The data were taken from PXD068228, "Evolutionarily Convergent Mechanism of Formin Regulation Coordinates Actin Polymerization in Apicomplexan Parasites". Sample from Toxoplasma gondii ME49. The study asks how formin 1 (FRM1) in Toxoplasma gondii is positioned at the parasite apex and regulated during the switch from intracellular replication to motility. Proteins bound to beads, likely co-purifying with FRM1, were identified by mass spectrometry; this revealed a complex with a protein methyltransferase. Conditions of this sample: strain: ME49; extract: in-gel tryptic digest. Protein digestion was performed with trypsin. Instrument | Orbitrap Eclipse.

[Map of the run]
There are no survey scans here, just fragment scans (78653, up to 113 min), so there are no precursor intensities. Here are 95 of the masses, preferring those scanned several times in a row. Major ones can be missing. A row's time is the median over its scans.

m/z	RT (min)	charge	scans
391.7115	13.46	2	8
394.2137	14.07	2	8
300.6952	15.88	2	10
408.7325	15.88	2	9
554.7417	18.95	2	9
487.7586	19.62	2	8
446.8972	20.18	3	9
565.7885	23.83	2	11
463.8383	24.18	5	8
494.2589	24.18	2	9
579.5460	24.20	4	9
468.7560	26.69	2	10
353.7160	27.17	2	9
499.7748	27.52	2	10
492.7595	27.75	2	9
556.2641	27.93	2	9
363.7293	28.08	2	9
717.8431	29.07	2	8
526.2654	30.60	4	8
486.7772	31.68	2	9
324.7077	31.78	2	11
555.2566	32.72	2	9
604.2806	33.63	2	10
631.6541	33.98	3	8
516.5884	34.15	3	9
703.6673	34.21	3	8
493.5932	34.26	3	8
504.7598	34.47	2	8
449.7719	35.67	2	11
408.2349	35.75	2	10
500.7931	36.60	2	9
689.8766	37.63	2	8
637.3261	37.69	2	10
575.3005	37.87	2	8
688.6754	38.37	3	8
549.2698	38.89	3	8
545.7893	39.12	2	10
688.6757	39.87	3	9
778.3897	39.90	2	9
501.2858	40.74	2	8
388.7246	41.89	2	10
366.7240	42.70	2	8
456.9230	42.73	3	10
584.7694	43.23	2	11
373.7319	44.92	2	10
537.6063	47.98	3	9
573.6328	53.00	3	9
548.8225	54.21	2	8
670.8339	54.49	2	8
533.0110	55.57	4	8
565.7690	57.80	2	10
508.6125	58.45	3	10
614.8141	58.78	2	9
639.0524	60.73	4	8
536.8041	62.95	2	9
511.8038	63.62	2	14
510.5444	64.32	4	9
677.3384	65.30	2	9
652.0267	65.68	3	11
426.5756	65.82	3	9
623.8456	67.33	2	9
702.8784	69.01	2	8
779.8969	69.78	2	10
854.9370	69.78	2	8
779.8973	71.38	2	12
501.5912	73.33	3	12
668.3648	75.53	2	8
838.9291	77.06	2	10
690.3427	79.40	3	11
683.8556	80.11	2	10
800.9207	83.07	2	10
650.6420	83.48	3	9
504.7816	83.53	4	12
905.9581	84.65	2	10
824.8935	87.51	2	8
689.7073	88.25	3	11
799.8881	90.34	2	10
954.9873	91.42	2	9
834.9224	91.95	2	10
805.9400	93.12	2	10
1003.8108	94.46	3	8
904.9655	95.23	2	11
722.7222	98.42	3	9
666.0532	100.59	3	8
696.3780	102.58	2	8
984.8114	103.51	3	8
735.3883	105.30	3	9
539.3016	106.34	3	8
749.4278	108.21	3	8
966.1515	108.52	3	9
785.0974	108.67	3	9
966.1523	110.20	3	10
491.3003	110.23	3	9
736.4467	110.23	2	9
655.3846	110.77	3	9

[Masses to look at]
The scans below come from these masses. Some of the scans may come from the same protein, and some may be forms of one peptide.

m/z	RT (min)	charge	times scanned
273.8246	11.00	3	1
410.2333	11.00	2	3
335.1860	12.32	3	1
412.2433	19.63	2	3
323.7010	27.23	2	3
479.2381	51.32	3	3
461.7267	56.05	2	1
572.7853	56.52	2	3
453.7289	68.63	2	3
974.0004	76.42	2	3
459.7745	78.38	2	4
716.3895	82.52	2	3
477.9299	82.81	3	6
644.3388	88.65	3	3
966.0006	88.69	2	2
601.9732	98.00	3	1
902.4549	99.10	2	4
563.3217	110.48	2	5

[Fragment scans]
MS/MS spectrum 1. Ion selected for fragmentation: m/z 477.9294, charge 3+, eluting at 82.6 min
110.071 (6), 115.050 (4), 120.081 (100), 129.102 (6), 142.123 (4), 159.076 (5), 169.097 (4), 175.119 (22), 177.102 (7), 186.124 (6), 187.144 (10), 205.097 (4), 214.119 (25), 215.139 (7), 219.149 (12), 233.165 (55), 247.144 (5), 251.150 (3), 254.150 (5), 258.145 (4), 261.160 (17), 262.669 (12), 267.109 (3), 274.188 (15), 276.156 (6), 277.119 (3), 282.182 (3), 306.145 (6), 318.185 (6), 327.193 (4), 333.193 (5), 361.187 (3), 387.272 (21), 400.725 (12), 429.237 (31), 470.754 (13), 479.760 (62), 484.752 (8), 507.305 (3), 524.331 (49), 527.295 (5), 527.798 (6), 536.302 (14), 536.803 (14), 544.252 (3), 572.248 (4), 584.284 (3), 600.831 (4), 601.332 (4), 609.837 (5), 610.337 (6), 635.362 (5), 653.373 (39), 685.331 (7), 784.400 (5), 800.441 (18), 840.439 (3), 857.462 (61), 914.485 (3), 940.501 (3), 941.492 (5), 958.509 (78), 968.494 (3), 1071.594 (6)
Ion assignments: 175.119 [y1 +R], 274.188 [y2 +V], 387.272 [y3 +L], 524.331 [y4 +H], 262.669 [y4²⁺], 653.373 [y5 +E], 327.193 [y5²⁺], 800.441 [y6 +F], 400.725 [y6²⁺], 857.462 [y7 +G], 429.237 [y7²⁺], 958.509 [y8 +T], 479.760 [y8²⁺], 1071.594 [y9 +L], 536.302 [y9²⁺], 609.837 [y10²⁺ +F], 115.050 [b2 +GG], 214.119 [b3 +V], 361.187 [b4 +F], 507.305 [y4-NH3], 635.362 [y5-H2O], 318.185 [y5-H2O²⁺], 840.439 [y7-NH3], 940.501 [y8-H2O], 941.492 [y8-NH3], 470.754 [y8-H2O²⁺], 527.295 [y9-H2O²⁺], 600.831 [y10-H2O²⁺], 186.124 [a3], 333.193 [a4], 159.076 [int. TG], 177.102 [int. GF-CO], 187.144 [int. LT-CO], 205.097 [int. GF], 215.139 [int. LT], 219.149 [int. VF-CO], 233.165 [int. FL-CO], 247.144 [int. VF], 251.150 [int. HL], 261.160 [int. FL], 267.109 [int. EH], 277.119 [int. FE], 306.145 [int. TGF], 110.071 [Imm-H], 120.081 [Imm-F], 527.798 [y9-H2O²⁺ 13C], 536.803 [y9²⁺ 13C], 601.332 [y10-H2O²⁺ 13C], 610.337 [y10²⁺ 13C]
Peptide call: GGVFLTGFEHLVR
Confidence: near certain

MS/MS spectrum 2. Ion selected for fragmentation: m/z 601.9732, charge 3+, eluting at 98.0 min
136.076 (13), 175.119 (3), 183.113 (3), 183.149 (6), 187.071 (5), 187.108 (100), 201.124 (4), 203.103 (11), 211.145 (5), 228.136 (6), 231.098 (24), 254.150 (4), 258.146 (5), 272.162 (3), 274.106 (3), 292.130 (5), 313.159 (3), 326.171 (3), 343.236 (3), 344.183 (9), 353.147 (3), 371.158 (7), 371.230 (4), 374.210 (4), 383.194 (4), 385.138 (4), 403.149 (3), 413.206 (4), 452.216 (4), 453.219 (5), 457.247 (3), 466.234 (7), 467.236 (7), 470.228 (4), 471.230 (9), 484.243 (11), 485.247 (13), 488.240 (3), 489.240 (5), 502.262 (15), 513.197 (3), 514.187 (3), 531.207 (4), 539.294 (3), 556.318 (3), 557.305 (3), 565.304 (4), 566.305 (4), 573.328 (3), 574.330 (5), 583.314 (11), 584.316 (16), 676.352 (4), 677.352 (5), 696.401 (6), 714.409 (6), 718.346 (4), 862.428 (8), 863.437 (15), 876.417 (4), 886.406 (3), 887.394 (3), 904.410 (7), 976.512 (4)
Ion assignments: 187.108 [y2 +PA], 231.098 [b2 +TE], 344.183 [b3 +L], 714.409 [b7], 326.171 [b3-H2O], 413.206 [b4-H2O], 484.243 [b5-H2O], 583.314 [b6-H2O], 696.401 [b7-H2O], 203.103 [a2], 183.113 [int. LS-H2O], 183.149 [int. LP-CO], 187.071 [int. GE], 201.124 [int. LS], 211.145 [int. LP], 254.150 [int. LSA-H2O], 258.146 [int. SAV], 272.162 [int. LSA], 274.106 [int. TDG], 292.130 [int. YQ], 371.230 [int. LSAV], 374.210 [int. PLY], 403.149 [int. TDGE], 136.076 [Imm-Y]
Peptide call: TELSAVLPLYQTDGEPA
Confidence: very likely

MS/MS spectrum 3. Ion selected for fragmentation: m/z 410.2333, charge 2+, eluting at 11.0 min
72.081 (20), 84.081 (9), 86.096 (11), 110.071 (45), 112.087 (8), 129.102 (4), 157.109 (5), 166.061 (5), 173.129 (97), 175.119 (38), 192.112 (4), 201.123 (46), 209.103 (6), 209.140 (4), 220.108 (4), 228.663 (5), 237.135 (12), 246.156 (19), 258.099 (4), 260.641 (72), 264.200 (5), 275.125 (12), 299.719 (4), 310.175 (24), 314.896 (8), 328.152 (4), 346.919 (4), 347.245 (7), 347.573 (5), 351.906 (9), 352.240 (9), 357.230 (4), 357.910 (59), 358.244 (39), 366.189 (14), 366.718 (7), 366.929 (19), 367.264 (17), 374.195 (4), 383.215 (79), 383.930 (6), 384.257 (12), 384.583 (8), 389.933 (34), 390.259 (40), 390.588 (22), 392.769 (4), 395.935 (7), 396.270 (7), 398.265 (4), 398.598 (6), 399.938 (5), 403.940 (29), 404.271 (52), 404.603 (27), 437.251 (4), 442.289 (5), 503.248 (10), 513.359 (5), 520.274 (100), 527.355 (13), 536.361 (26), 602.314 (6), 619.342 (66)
Ion assignments: 175.119 [y1 +R], 246.156 [y2 +A], 383.215 [y3 +H], 520.274 [y4 +H], 260.641 [y4²⁺], 619.342 [y5 +V], 310.175 [y5²⁺], 366.718 [y6²⁺ +L], 201.123 [b2 +SL], 437.251 [b4 +VH], 157.109 [y1-H2O], 366.189 [y3-NH3], 503.248 [y4-NH3], 602.314 [y5-NH3], 173.129 [a2], 209.103 [int. HA], 209.140 [int. VH-CO], 237.135 [int. VH], 275.125 [int. HH], 374.195 [int. VHH], 72.081 [Imm-V], 86.096 [Imm-L/I], 110.071 [Imm-H], 112.087 [Imm-R-NH3]
Peptide call: SLVHHAR
Confidence: near certain

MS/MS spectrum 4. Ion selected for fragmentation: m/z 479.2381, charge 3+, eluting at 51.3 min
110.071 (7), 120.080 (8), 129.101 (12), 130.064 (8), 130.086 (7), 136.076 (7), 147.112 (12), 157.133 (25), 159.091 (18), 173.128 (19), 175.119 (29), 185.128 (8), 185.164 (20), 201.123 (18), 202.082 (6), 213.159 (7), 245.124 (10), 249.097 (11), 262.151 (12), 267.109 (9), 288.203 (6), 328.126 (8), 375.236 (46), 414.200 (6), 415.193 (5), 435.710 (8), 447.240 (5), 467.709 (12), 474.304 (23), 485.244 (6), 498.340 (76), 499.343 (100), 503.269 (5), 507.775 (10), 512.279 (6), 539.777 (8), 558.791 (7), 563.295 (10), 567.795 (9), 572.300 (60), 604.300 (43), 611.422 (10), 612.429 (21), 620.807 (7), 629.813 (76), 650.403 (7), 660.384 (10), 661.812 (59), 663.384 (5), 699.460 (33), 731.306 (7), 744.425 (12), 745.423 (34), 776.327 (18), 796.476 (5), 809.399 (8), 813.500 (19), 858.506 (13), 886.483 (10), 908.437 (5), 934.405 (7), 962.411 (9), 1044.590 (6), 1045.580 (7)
Ion assignments: 175.119 [y1 +R], 262.151 [y2 +S], 375.236 [y3 +L], 474.304 [y4 +V], 660.384 [y5 +W], 539.777 [y8²⁺ +RDM[+15.9949]], 604.300 [y9²⁺ +E], 661.812 [y10²⁺ +D], 776.327 [b6], 962.411 [b7 +W], 245.124 [y2-NH3], 507.775 [y8-CH4SO²⁺], 572.300 [y9-CH4SO²⁺], 629.813 [y10-CH4SO²⁺], 201.123 [a2], 934.405 [a7], 159.091 [Imm-W]
Peptide call: LDERDM[+15.9949]WVLSR
Confidence: near certain

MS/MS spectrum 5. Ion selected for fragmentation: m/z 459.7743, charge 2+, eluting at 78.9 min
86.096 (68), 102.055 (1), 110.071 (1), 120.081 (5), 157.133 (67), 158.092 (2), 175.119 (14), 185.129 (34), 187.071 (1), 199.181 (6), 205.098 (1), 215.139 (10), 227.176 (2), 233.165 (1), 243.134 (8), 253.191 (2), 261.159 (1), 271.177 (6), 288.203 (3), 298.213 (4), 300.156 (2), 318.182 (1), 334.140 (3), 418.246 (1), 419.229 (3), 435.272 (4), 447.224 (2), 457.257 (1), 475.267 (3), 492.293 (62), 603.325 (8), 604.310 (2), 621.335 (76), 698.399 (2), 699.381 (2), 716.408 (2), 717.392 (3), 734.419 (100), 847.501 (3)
Ion assignments: 175.119 [y1 +R], 288.203 [y2 +L], 435.272 [y3 +F], 492.293 [y4 +G], 621.335 [y5 +E], 734.419 [y6 +L], 847.501 [y7 +L], 185.129 [b2 +AL], 298.213 [b3 +L], 158.092 [y1-NH3], 271.177 [y2-NH3], 418.246 [y3-NH3], 475.267 [y4-NH3], 603.325 [y5-H2O], 604.310 [y5-NH3], 716.408 [y6-H2O], 717.392 [y6-NH3], 157.133 [a2], 187.071 [int. EG], 199.181 [int. LL-CO], 205.098 [int. GF], 215.139 [int. LE-CO], 227.176 [int. LL], 233.165 [int. FL-CO], 243.134 [int. LE], 261.159 [int. FL], 300.156 [int. LEG], 318.182 [int. GFL], 334.140 [int. EGF], 447.224 [int. LEGF], 86.096 [Imm-L/I], 102.055 [Imm-E], 120.081 [Imm-F]
Peptide call: ALLEGFLR
Confidence: near certain

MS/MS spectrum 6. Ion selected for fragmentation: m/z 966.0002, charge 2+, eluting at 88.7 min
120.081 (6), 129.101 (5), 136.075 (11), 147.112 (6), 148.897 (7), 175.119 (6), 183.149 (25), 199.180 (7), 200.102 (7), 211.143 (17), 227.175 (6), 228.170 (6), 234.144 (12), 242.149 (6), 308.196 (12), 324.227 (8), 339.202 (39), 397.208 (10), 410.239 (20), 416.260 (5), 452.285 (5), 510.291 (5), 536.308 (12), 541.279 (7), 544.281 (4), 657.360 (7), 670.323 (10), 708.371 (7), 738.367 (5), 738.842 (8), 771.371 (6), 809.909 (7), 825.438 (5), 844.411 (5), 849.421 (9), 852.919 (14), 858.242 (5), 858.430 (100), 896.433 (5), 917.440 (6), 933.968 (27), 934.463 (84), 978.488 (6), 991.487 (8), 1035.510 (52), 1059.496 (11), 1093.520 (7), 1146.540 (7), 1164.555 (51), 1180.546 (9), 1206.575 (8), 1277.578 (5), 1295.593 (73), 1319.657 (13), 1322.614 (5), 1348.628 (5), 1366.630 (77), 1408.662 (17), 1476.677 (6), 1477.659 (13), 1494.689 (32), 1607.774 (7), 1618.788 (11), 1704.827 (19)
Ion assignments: 175.119 [y1 +R], 416.260 [y3 +QL], 708.371 [y5 +YE], 934.463 [y7 +PE], 1035.510 [y8 +T], 1164.555 [y9 +E], 1295.593 [y10 +M], 1366.630 [y11 +A], 1494.689 [y12 +Q], 1607.774 [y13 +L], 1704.827 [y14 +P], 852.919 [y14²⁺], 227.175 [b2 +LL], 324.227 [b3 +P], 917.440 [y7-NH3], 1146.540 [y9-H2O], 1277.578 [y10-H2O], 1348.628 [y11-H2O], 1476.677 [y12-H2O], 1477.659 [y12-NH3], 738.842 [y12-H2O²⁺], 844.411 [y14-NH3²⁺], 199.180 [a2], 183.149 [int. LP-CO], 200.102 [int. QA], 211.143 [int. LP], 242.149 [int. LQ], 339.202 [int. PLQ], 410.239 [int. PLQA], 452.285 [int. LPLQ], 541.279 [int. PLQAM], 670.323 [int. PLQAME], 136.075 [Imm-Y]
Peptide call: LLPLQAMETPEYEQLR
Confidence: near certain

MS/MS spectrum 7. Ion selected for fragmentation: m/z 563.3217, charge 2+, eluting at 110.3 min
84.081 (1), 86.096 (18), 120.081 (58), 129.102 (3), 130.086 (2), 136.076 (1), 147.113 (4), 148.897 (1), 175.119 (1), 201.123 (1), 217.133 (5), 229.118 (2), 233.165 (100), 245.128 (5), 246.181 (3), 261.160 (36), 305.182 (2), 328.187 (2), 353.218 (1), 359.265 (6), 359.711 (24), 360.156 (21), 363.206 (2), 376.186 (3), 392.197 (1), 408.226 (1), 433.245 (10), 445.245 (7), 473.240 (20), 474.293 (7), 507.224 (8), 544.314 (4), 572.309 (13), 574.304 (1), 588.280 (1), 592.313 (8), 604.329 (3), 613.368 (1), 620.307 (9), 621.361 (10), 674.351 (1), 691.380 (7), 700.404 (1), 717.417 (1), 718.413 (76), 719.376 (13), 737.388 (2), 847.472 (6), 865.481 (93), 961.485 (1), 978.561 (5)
Ion assignments: 147.113 [y1 +K], 246.181 [y2 +V], 359.265 [y3 +L], 474.293 [y4 +D], 621.361 [y5 +F], 718.413 [y6 +P], 359.711 [y6²⁺], 865.481 [y7 +F], 433.245 [y7²⁺], 978.561 [y8 +I], 261.160 [b2 +FI], 408.226 [b3 +F], 129.102 [y1-H2O], 130.086 [y1-NH3], 604.329 [y5-NH3], 700.404 [y6-H2O], 847.472 [y7-H2O], 233.165 [a2], 201.123 [int. DL-CO], 217.133 [int. FP-CO], 229.118 [int. DL], 245.128 [int. FP], 328.187 [int. DLV], 360.156 [int. PFD], 376.186 [int. FDL], 392.197 [int. FPF], 473.240 [int. PFDL], 507.224 [int. FPFD], 572.309 [int. PFDLV], 84.081 [Imm-K-NH3], 86.096 [Imm-L/I], 120.081 [Imm-F]
Peptide call: FIFPFDLVK
Confidence: near certain

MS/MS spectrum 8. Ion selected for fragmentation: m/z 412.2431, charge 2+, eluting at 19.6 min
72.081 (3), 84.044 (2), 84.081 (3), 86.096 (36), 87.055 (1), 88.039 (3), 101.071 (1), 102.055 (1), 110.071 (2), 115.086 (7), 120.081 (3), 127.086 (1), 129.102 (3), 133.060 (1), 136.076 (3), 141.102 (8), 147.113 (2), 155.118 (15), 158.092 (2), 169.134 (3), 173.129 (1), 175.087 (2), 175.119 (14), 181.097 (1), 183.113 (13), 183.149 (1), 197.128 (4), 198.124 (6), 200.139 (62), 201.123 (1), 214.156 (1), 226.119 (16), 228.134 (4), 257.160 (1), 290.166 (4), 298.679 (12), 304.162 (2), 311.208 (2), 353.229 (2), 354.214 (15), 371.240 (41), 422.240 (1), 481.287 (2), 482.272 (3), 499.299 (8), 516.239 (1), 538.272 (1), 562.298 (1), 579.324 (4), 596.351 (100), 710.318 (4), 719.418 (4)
Ion assignments: 175.119 [y1 +R], 371.240 [y3 +PV], 499.299 [y4 +Q], 596.351 [y5 +P], 298.679 [y5²⁺], 228.134 [b2 +NI], 158.092 [y1-NH3], 257.160 [y2-NH3], 353.229 [y3-H2O], 354.214 [y3-NH3], 481.287 [y4-H2O], 482.272 [y4-NH3], 579.324 [y5-NH3], 290.166 [y5-NH3²⁺], 87.055 [a1], 200.139 [a2], 169.134 [int. PV-CO], 197.128 [int. PV], 198.124 [int. PQ-CO], 226.119 [int. PQ], 422.240 [int. PQPV], 72.081 [Imm-V], 84.044 [Imm-Q-NH3], 86.096 [Imm-L/I], 101.071 [Imm-Q]
Peptide call: NIPQPVR
Confidence: near certain

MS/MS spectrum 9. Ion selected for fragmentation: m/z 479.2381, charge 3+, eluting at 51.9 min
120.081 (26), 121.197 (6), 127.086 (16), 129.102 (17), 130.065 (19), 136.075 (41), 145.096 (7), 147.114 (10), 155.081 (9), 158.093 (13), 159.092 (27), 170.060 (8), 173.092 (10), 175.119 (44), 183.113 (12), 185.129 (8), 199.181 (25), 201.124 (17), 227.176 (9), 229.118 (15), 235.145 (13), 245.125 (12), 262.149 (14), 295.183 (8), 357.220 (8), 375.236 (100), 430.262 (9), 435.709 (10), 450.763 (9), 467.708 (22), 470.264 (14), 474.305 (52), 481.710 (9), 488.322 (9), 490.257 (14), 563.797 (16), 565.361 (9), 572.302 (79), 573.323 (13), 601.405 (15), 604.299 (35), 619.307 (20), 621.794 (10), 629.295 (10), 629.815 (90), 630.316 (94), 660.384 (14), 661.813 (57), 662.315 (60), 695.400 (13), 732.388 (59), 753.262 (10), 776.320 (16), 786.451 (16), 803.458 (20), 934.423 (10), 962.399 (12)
The same precursor as scan 4. Shared peaks include that scan's b7, y1, y2, y3, y4, y5, y9²⁺ and y10²⁺.
Ion assignments: 175.119 [y1 +R], 262.149 [y2 +S], 375.236 [y3 +L], 474.305 [y4 +V], 660.384 [y5 +W], 604.299 [y9²⁺], 661.813 [y10²⁺ +D], 229.118 [b2 +LD], 629.295 [b5 +ERD], 776.320 [b6 +M[+15.9949]], 962.399 [b7 +W], 481.710 [b7²⁺], 158.093 [y1-NH3], 245.125 [y2-NH3], 357.220 [y3-H2O], 572.302 [y9-CH4SO²⁺], 629.815 [y10-CH4SO²⁺], 201.124 [a2], 159.092 [Imm-W], 630.316 [y10-CH4SO²⁺ 13C], 662.315 [y10²⁺ 13C]
Peptide call: LDERDM[+15.9949]WVLSR
Confidence: near certain

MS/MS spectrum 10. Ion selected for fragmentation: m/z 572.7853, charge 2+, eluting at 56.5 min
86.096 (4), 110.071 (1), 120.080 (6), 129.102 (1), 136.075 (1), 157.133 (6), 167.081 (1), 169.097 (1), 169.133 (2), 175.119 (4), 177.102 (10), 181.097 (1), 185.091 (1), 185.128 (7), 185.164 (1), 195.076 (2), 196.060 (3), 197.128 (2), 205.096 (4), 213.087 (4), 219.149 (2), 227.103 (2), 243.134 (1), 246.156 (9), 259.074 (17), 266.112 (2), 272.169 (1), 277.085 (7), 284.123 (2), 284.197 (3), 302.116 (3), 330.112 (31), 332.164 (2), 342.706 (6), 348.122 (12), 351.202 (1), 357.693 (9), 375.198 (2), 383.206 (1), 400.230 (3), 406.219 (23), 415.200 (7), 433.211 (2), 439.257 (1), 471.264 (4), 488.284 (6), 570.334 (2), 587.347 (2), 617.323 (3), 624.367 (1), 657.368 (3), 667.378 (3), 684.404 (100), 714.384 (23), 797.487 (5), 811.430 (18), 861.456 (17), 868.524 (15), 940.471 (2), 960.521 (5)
Ion assignments: 175.119 [y1 +R], 246.156 [y2 +A], 375.198 [y3 +E], 488.284 [y4 +L], 617.323 [y5 +E], 714.384 [y6 +P], 357.693 [y6²⁺], 811.430 [y7 +P], 406.219 [y7²⁺], 940.471 [y8 +E], 205.096 [b2 +GF], 177.102 [a2], 86.096 [Imm-L/I], 120.080 [Imm-F]
Peptide call: GFEPPELEAR
Confidence: near certain
Likely co-fragmented peptide: ALVFGSVAPQR [z=2] - 185.128 [b2], 284.197 [b3], 400.230 [y3], 471.264 [y4], 570.334 [y5], 657.368 [y6], 861.456 [y8], 960.521 [y9]

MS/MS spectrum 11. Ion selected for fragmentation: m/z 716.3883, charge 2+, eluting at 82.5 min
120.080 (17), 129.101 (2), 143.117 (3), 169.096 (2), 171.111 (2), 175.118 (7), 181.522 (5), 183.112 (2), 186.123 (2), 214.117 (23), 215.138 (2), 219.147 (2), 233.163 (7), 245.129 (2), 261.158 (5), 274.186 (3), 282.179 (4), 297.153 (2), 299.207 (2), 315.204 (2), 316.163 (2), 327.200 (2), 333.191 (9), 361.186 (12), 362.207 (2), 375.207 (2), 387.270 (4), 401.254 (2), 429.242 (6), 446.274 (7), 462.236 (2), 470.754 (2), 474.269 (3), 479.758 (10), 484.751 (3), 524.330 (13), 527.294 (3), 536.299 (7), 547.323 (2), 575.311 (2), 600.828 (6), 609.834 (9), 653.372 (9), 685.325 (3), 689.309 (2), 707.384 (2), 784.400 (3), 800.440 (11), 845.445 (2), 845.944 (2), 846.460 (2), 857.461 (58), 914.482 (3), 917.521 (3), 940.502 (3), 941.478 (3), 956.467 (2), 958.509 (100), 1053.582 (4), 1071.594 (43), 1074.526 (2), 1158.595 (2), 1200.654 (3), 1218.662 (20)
Same neutral mass as scan 1, at another charge and at about the same time. Shared peaks include scan 1's y5, y6, y7, y8, y8²⁺, y9, y9²⁺ and y10²⁺.
Ion assignments: 175.118 [y1 +R], 274.186 [y2 +V], 387.270 [y3 +L], 524.330 [y4 +H], 653.372 [y5 +E], 800.440 [y6 +F], 857.461 [y7 +G], 958.509 [y8 +T], 479.758 [y8²⁺], 1071.594 [y9 +L], 536.299 [y9²⁺], 1218.662 [y10 +F], 609.834 [y10²⁺], 214.117 [b3 +GGV], 361.186 [b4 +F], 474.269 [b5 +L], 1158.595 [b11], 940.502 [y8-H2O], 941.478 [y8-NH3], 470.754 [y8-H2O²⁺], 1053.582 [y9-H2O], 527.294 [y9-H2O²⁺], 1200.654 [y10-H2O], 600.828 [y10-H2O²⁺], 186.123 [a3], 333.191 [a4], 446.274 [a5], 707.384 [precursor-H2O²⁺], 215.138 [int. LT], 233.163 [int. FL-CO], 261.158 [int. FL], 362.207 [int. FLT], 120.080 [Imm-F]
Peptide call: GGVFLTGFEHLVR
Confidence: near certain

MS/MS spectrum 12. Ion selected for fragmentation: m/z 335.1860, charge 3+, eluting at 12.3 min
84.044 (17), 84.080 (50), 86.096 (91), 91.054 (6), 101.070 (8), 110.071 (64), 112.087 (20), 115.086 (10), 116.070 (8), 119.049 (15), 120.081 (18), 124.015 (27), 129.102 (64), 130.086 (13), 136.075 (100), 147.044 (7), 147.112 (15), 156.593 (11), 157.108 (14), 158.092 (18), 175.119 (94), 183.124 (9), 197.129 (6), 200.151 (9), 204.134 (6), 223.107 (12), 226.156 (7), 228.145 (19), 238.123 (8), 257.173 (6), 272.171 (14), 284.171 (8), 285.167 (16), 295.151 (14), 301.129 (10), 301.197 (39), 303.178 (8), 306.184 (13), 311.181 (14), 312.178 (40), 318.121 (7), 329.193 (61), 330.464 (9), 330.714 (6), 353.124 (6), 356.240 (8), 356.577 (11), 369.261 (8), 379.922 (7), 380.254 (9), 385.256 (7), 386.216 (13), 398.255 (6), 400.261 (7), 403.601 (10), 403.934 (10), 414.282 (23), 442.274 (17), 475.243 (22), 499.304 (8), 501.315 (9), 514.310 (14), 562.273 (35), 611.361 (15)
Ion assignments: 175.119 [y1 +R], 312.178 [y2 +H], 156.593 [y2²⁺], 475.243 [y3 +Y], 238.123 [y3²⁺], 562.273 [y4 +S], 228.145 [b2 +RA], 329.193 [b3 +T], 442.274 [b4 +I], 157.108 [y1-H2O], 158.092 [y1-NH3], 295.151 [y2-NH3], 311.181 [b3-H2O], 200.151 [a2], 301.197 [a3], 414.282 [a4], 301.129 [int. YH], 86.096 [Imm-L/I], 110.071 [Imm-H], 112.087 [Imm-R-NH3], 136.075 [Imm-Y]
Peptide call: RATISYHR
Confidence: near certain

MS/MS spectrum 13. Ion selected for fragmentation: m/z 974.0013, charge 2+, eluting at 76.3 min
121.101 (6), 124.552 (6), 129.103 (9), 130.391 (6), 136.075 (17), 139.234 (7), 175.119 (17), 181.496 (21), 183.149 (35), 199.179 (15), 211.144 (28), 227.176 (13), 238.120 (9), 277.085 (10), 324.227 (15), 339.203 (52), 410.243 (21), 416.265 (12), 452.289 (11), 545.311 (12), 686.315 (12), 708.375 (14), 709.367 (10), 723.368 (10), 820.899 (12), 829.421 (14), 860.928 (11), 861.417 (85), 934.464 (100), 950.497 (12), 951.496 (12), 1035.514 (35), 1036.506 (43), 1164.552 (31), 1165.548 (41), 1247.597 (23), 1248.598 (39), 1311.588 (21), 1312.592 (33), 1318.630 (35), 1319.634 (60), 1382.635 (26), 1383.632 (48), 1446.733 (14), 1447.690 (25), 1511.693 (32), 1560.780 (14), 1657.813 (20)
Against scan 6, the neutral mass is about 16.00 Da heavier. Shared peaks include scan 6's b2, b3, y1, y3, y5, y7, y8 and y9. Moved by the same mass, divided by the ion's charge: scan 6's y10 to 1311.588, y11 to 1382.635, y14²⁺ to 860.928.
Ion assignments: 175.119 [y1 +R], 416.265 [y3 +QL], 545.311 [y4 +E], 708.375 [y5 +Y], 934.464 [y7 +PE], 1035.514 [y8 +T], 1164.552 [y9 +E], 1311.588 [y10 +M[+15.9949]], 1382.635 [y11 +A], 860.928 [y14²⁺ +PLQ], 227.176 [b2 +LL], 324.227 [b3 +P], 1247.597 [y10-CH4SO], 1318.630 [y11-CH4SO], 199.179 [a2], 339.203 [int. PLQ], 410.243 [int. PLQA], 452.289 [int. LPLQ], 136.075 [Imm-Y], 1165.548 [y9 13C], 1312.592 [y10 13C]
Peptide call: LLPLQAM[+15.9949]ETPEYEQLR
Confidence: near certain

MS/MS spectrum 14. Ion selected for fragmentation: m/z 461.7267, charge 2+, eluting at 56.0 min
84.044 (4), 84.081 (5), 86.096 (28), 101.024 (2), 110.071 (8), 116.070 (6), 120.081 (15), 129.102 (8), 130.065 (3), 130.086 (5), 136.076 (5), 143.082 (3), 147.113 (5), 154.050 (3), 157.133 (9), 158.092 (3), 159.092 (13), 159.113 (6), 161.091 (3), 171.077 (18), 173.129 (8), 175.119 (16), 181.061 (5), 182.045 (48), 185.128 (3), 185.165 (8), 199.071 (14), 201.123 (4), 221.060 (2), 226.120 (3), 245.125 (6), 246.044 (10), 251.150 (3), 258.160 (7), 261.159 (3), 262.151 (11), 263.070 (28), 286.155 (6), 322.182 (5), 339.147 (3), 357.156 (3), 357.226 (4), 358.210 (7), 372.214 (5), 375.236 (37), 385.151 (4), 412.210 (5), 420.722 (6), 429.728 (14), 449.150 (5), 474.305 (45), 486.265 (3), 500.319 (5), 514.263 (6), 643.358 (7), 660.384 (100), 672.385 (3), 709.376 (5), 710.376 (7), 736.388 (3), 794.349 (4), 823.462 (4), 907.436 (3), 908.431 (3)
Compared with scan 4, the neutral mass is about 513.25 Da lighter. Recurring here: that scan's y1, y2, y3, y4 and y5. Shifted by that mass: scan 4's b6 to 263.070 (b2 here), b7 to 449.150 (b3 here).
Ion assignments: 175.119 [y1 +R], 262.151 [y2 +S], 375.236 [y3 +L], 474.305 [y4 +V], 660.384 [y5 +W], 263.070 [b2 +DM[+15.9949]], 449.150 [b3 +W], 158.092 [y1-NH3], 245.125 [y2-NH3], 357.226 [y3-H2O], 358.210 [y3-NH3], 643.358 [y5-NH3], 322.182 [y5-NH3²⁺], 199.071 [b2-CH4SO], 385.151 [b3-CH4SO], 429.728 [precursor-CH4SO²⁺], 173.129 [int. LS-CO], 201.123 [int. LS], 258.160 [int. WV-CO], 286.155 [int. WV], 86.096 [Imm-L/I], 159.092 [Imm-W]
Peptide call: DM[+15.9949]WVLSR
Confidence: near certain

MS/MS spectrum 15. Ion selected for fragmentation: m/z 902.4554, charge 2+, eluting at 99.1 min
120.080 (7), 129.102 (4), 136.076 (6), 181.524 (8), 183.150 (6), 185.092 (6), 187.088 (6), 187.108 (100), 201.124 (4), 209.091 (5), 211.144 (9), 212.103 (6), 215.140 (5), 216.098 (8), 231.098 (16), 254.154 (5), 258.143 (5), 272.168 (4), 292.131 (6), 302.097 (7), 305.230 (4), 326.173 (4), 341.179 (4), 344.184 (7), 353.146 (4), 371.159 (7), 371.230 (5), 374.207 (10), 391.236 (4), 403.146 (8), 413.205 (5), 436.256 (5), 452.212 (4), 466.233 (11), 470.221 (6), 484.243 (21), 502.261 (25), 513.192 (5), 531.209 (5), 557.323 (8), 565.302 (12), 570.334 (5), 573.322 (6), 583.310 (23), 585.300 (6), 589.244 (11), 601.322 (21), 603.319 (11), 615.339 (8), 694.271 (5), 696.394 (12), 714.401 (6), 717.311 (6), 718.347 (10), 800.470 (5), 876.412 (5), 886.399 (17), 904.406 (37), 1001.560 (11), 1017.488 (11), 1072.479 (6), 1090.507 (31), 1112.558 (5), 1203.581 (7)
Same neutral mass as scan 2, at another charge. The peaks in common include that scan's b2, b3, b7 and y2.
Ion assignments: 187.108 [y2 +PA], 589.244 [y6], 717.311 [y7 +Q], 1090.507 [y10 +PLY], 1203.581 [y11 +L], 231.098 [b2 +TE], 344.184 [b3 +L], 601.322 [b6 +SAV], 714.401 [b7 +L], 1072.479 [y10-H2O], 326.173 [b3-H2O], 413.205 [b4-H2O], 484.243 [b5-H2O], 583.310 [b6-H2O], 696.394 [b7-H2O], 573.322 [a6], 183.150 [int. LP-CO], 201.124 [int. LS], 211.144 [int. LP], 258.143 [int. SAV], 292.131 [int. YQ], 302.097 [int. DGE], 371.230 [int. LSAV], 374.207 [int. PLY], 403.146 [int. TDGE], 136.076 [Imm-Y]
Peptide call: TELSAVLPLYQTDGEPA
Confidence: very likely

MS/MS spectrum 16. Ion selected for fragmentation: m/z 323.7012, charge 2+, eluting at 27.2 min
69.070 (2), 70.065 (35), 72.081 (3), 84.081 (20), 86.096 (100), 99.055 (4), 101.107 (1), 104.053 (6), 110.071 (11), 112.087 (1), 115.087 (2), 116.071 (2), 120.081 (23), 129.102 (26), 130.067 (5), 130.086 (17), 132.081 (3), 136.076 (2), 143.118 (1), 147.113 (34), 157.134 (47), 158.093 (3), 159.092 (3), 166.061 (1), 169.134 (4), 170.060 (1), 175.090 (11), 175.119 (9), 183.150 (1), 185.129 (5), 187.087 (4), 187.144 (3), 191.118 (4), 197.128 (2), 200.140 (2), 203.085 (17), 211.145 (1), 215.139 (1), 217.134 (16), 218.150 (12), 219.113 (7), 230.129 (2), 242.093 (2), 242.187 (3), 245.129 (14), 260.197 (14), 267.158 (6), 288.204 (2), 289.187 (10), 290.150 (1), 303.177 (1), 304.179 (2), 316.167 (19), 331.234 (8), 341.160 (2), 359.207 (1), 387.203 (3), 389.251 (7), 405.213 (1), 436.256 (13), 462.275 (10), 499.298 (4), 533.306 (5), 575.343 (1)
Ion assignments: no ion series assigned
Peptide call: none found

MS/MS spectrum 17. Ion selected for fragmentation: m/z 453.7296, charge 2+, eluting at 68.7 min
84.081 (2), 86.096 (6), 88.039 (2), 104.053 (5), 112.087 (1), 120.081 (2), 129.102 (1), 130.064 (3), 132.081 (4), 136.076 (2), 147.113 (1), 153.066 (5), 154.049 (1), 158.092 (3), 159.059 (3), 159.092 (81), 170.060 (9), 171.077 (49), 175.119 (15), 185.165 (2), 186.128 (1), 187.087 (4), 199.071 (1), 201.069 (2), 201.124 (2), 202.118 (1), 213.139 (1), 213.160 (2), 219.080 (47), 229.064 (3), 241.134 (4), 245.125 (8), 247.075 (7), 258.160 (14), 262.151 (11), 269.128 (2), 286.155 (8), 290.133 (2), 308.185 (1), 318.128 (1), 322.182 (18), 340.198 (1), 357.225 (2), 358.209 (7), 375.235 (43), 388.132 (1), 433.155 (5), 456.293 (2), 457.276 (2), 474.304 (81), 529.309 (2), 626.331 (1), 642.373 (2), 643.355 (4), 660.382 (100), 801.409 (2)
Compared with scan 14, this peptide measures about 15.99 Da lighter. The peaks in common include that scan's y1, y2, y3, y4 and y5. Shifted by that mass: scan 14's b2 to 247.075, b3 to 433.155.
Ion assignments: 175.119 [y1 +R], 262.151 [y2 +S], 375.235 [y3 +L], 474.304 [y4 +V], 660.382 [y5 +W], 247.075 [b2 +DM], 433.155 [b3 +W], 158.092 [y1-NH3], 245.125 [y2-NH3], 357.225 [y3-H2O], 358.209 [y3-NH3], 456.293 [y4-H2O], 457.276 [y4-NH3], 642.373 [y5-H2O], 643.355 [y5-NH3], 322.182 [y5-NH3²⁺], 229.064 [b2-H2O], 88.039 [a1], 219.080 [a2], 185.165 [int. VL-CO], 201.124 [int. LS], 213.160 [int. VL], 258.160 [int. WV-CO], 286.155 [int. WV], 290.133 [int. MW-CO], 318.128 [int. MW], 86.096 [Imm-L/I], 104.053 [Imm-M], 112.087 [Imm-R-NH3], 159.092 [Imm-W]
Peptide call: DMWVLSR
Confidence: near certain

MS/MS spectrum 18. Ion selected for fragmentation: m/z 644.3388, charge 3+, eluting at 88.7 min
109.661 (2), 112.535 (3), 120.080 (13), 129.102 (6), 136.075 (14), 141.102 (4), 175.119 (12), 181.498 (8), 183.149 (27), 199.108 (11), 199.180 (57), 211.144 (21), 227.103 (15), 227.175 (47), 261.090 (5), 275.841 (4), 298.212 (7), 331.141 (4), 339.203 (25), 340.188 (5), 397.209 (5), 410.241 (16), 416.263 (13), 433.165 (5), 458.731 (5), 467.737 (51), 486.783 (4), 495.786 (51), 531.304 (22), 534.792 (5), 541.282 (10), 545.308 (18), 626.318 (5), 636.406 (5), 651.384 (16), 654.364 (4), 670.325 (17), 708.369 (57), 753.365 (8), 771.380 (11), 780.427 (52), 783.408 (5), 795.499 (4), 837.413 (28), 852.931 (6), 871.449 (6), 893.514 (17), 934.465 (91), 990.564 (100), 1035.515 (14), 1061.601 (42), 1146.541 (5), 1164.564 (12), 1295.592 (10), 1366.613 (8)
The same neutral mass as scan 6, in a different charge state and at about the same time. Shared peaks include scan 6's y3, y5, y7, y8, y9, y10, y11 and y14²⁺.
Ion assignments: 175.119 [y1 +R], 416.263 [y3 +QL], 545.308 [y4 +E], 708.369 [y5 +Y], 837.413 [y6 +E], 934.465 [y7 +P], 467.737 [y7²⁺], 1035.515 [y8 +T], 1164.564 [y9 +E], 1295.592 [y10 +M], 1366.613 [y11 +A], 852.931 [y14²⁺ +PLQ], 227.175 [b2 +LL], 636.406 [b6], 458.731 [y7-H2O²⁺], 1146.541 [y9-H2O], 199.180 [a2], 183.149 [int. LP-CO], 199.108 [int. TP], 211.144 [int. LP], 227.103 [int. PE], 261.090 [int. ME], 339.203 [int. PLQ], 410.241 [int. PLQA], 541.282 [int. PLQAM], 670.325 [int. PLQAME], 136.075 [Imm-Y]
Peptide call: LLPLQAMETPEYEQLR
Confidence: near certain
Likely co-fragmented peptide: LLAPIETLVYR [z=2] - 298.212 [b3], 651.384 [y5], 780.427 [y6], 893.514 [y7], 990.564 [y8], 1061.601 [y9]

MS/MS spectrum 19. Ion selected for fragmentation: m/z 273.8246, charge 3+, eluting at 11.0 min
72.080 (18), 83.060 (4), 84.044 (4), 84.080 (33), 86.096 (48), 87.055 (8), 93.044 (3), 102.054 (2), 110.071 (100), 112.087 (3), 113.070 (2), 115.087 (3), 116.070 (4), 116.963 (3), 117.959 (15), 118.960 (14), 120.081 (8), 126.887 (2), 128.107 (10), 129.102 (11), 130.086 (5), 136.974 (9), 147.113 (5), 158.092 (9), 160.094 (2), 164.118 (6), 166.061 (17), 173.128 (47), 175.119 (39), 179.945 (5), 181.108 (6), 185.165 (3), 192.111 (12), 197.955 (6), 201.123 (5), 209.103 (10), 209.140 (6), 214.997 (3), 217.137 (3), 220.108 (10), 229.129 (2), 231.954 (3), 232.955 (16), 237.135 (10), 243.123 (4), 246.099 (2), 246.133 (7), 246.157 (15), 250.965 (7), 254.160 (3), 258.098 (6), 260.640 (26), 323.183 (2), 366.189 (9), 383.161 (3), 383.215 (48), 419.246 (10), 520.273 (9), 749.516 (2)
The same neutral mass as scan 3, at another charge and at about the same time. The peaks in common include that scan's b2, y1, y2, y3, y4 and y4²⁺.
Ion assignments: 175.119 [y1 +R], 246.157 [y2 +A], 383.215 [y3 +H], 192.111 [y3²⁺], 520.273 [y4 +H], 260.640 [y4²⁺], 201.123 [b2 +SL], 158.092 [y1-NH3], 229.129 [y2-NH3], 366.189 [y3-NH3], 419.246 [b4-H2O], 173.128 [a2], 181.108 [int. HA-CO], 209.103 [int. HA], 209.140 [int. VH-CO], 237.135 [int. VH], 72.080 [Imm-V], 86.096 [Imm-L/I], 110.071 [Imm-H], 112.087 [Imm-R-NH3]
Peptide call: SLVHHAR
Confidence: near certain

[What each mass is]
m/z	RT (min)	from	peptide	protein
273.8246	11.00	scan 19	SLVHHAR	ROP8
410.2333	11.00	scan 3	SLVHHAR	ROP8
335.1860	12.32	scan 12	RATISYHR	ROP8
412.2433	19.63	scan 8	NIPQPVR	ROP8
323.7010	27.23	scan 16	not assigned	-
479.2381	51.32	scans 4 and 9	LDERDM[+15.9949]WVLSR	ROP8
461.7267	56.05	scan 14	DM[+15.9949]WVLSR	ROP8
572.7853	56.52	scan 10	GFEPPELEAR	ROP8
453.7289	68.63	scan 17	DMWVLSR	ROP8
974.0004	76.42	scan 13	LLPLQAM[+15.9949]ETPEYEQLR	ROP8
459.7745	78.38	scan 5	ALLEGFLR	ROP8
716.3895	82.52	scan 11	GGVFLTGFEHLVR	ROP8
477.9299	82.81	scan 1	GGVFLTGFEHLVR	ROP8
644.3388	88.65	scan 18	LLPLQAMETPEYEQLR	ROP8
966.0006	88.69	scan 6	LLPLQAMETPEYEQLR	ROP8
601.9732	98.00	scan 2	TELSAVLPLYQTDGEPA	ROP8
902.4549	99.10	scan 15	TELSAVLPLYQTDGEPA	ROP8
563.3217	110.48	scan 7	FIFPFDLVK	ROP8

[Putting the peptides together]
- Scans 1, 2, 3, 4, 5, 6, 7, 8, 9, 10, 11, 12, 13, 14, 15, 17, 18 and 19: 11 peptides of Rhoptry protein ROP8 (ROP8, A0A125YFK9). These scans cover residues 336-344, 356-366, 393-399, 434-446, 458-475, 522-536 and 543-575 of its 575 residues.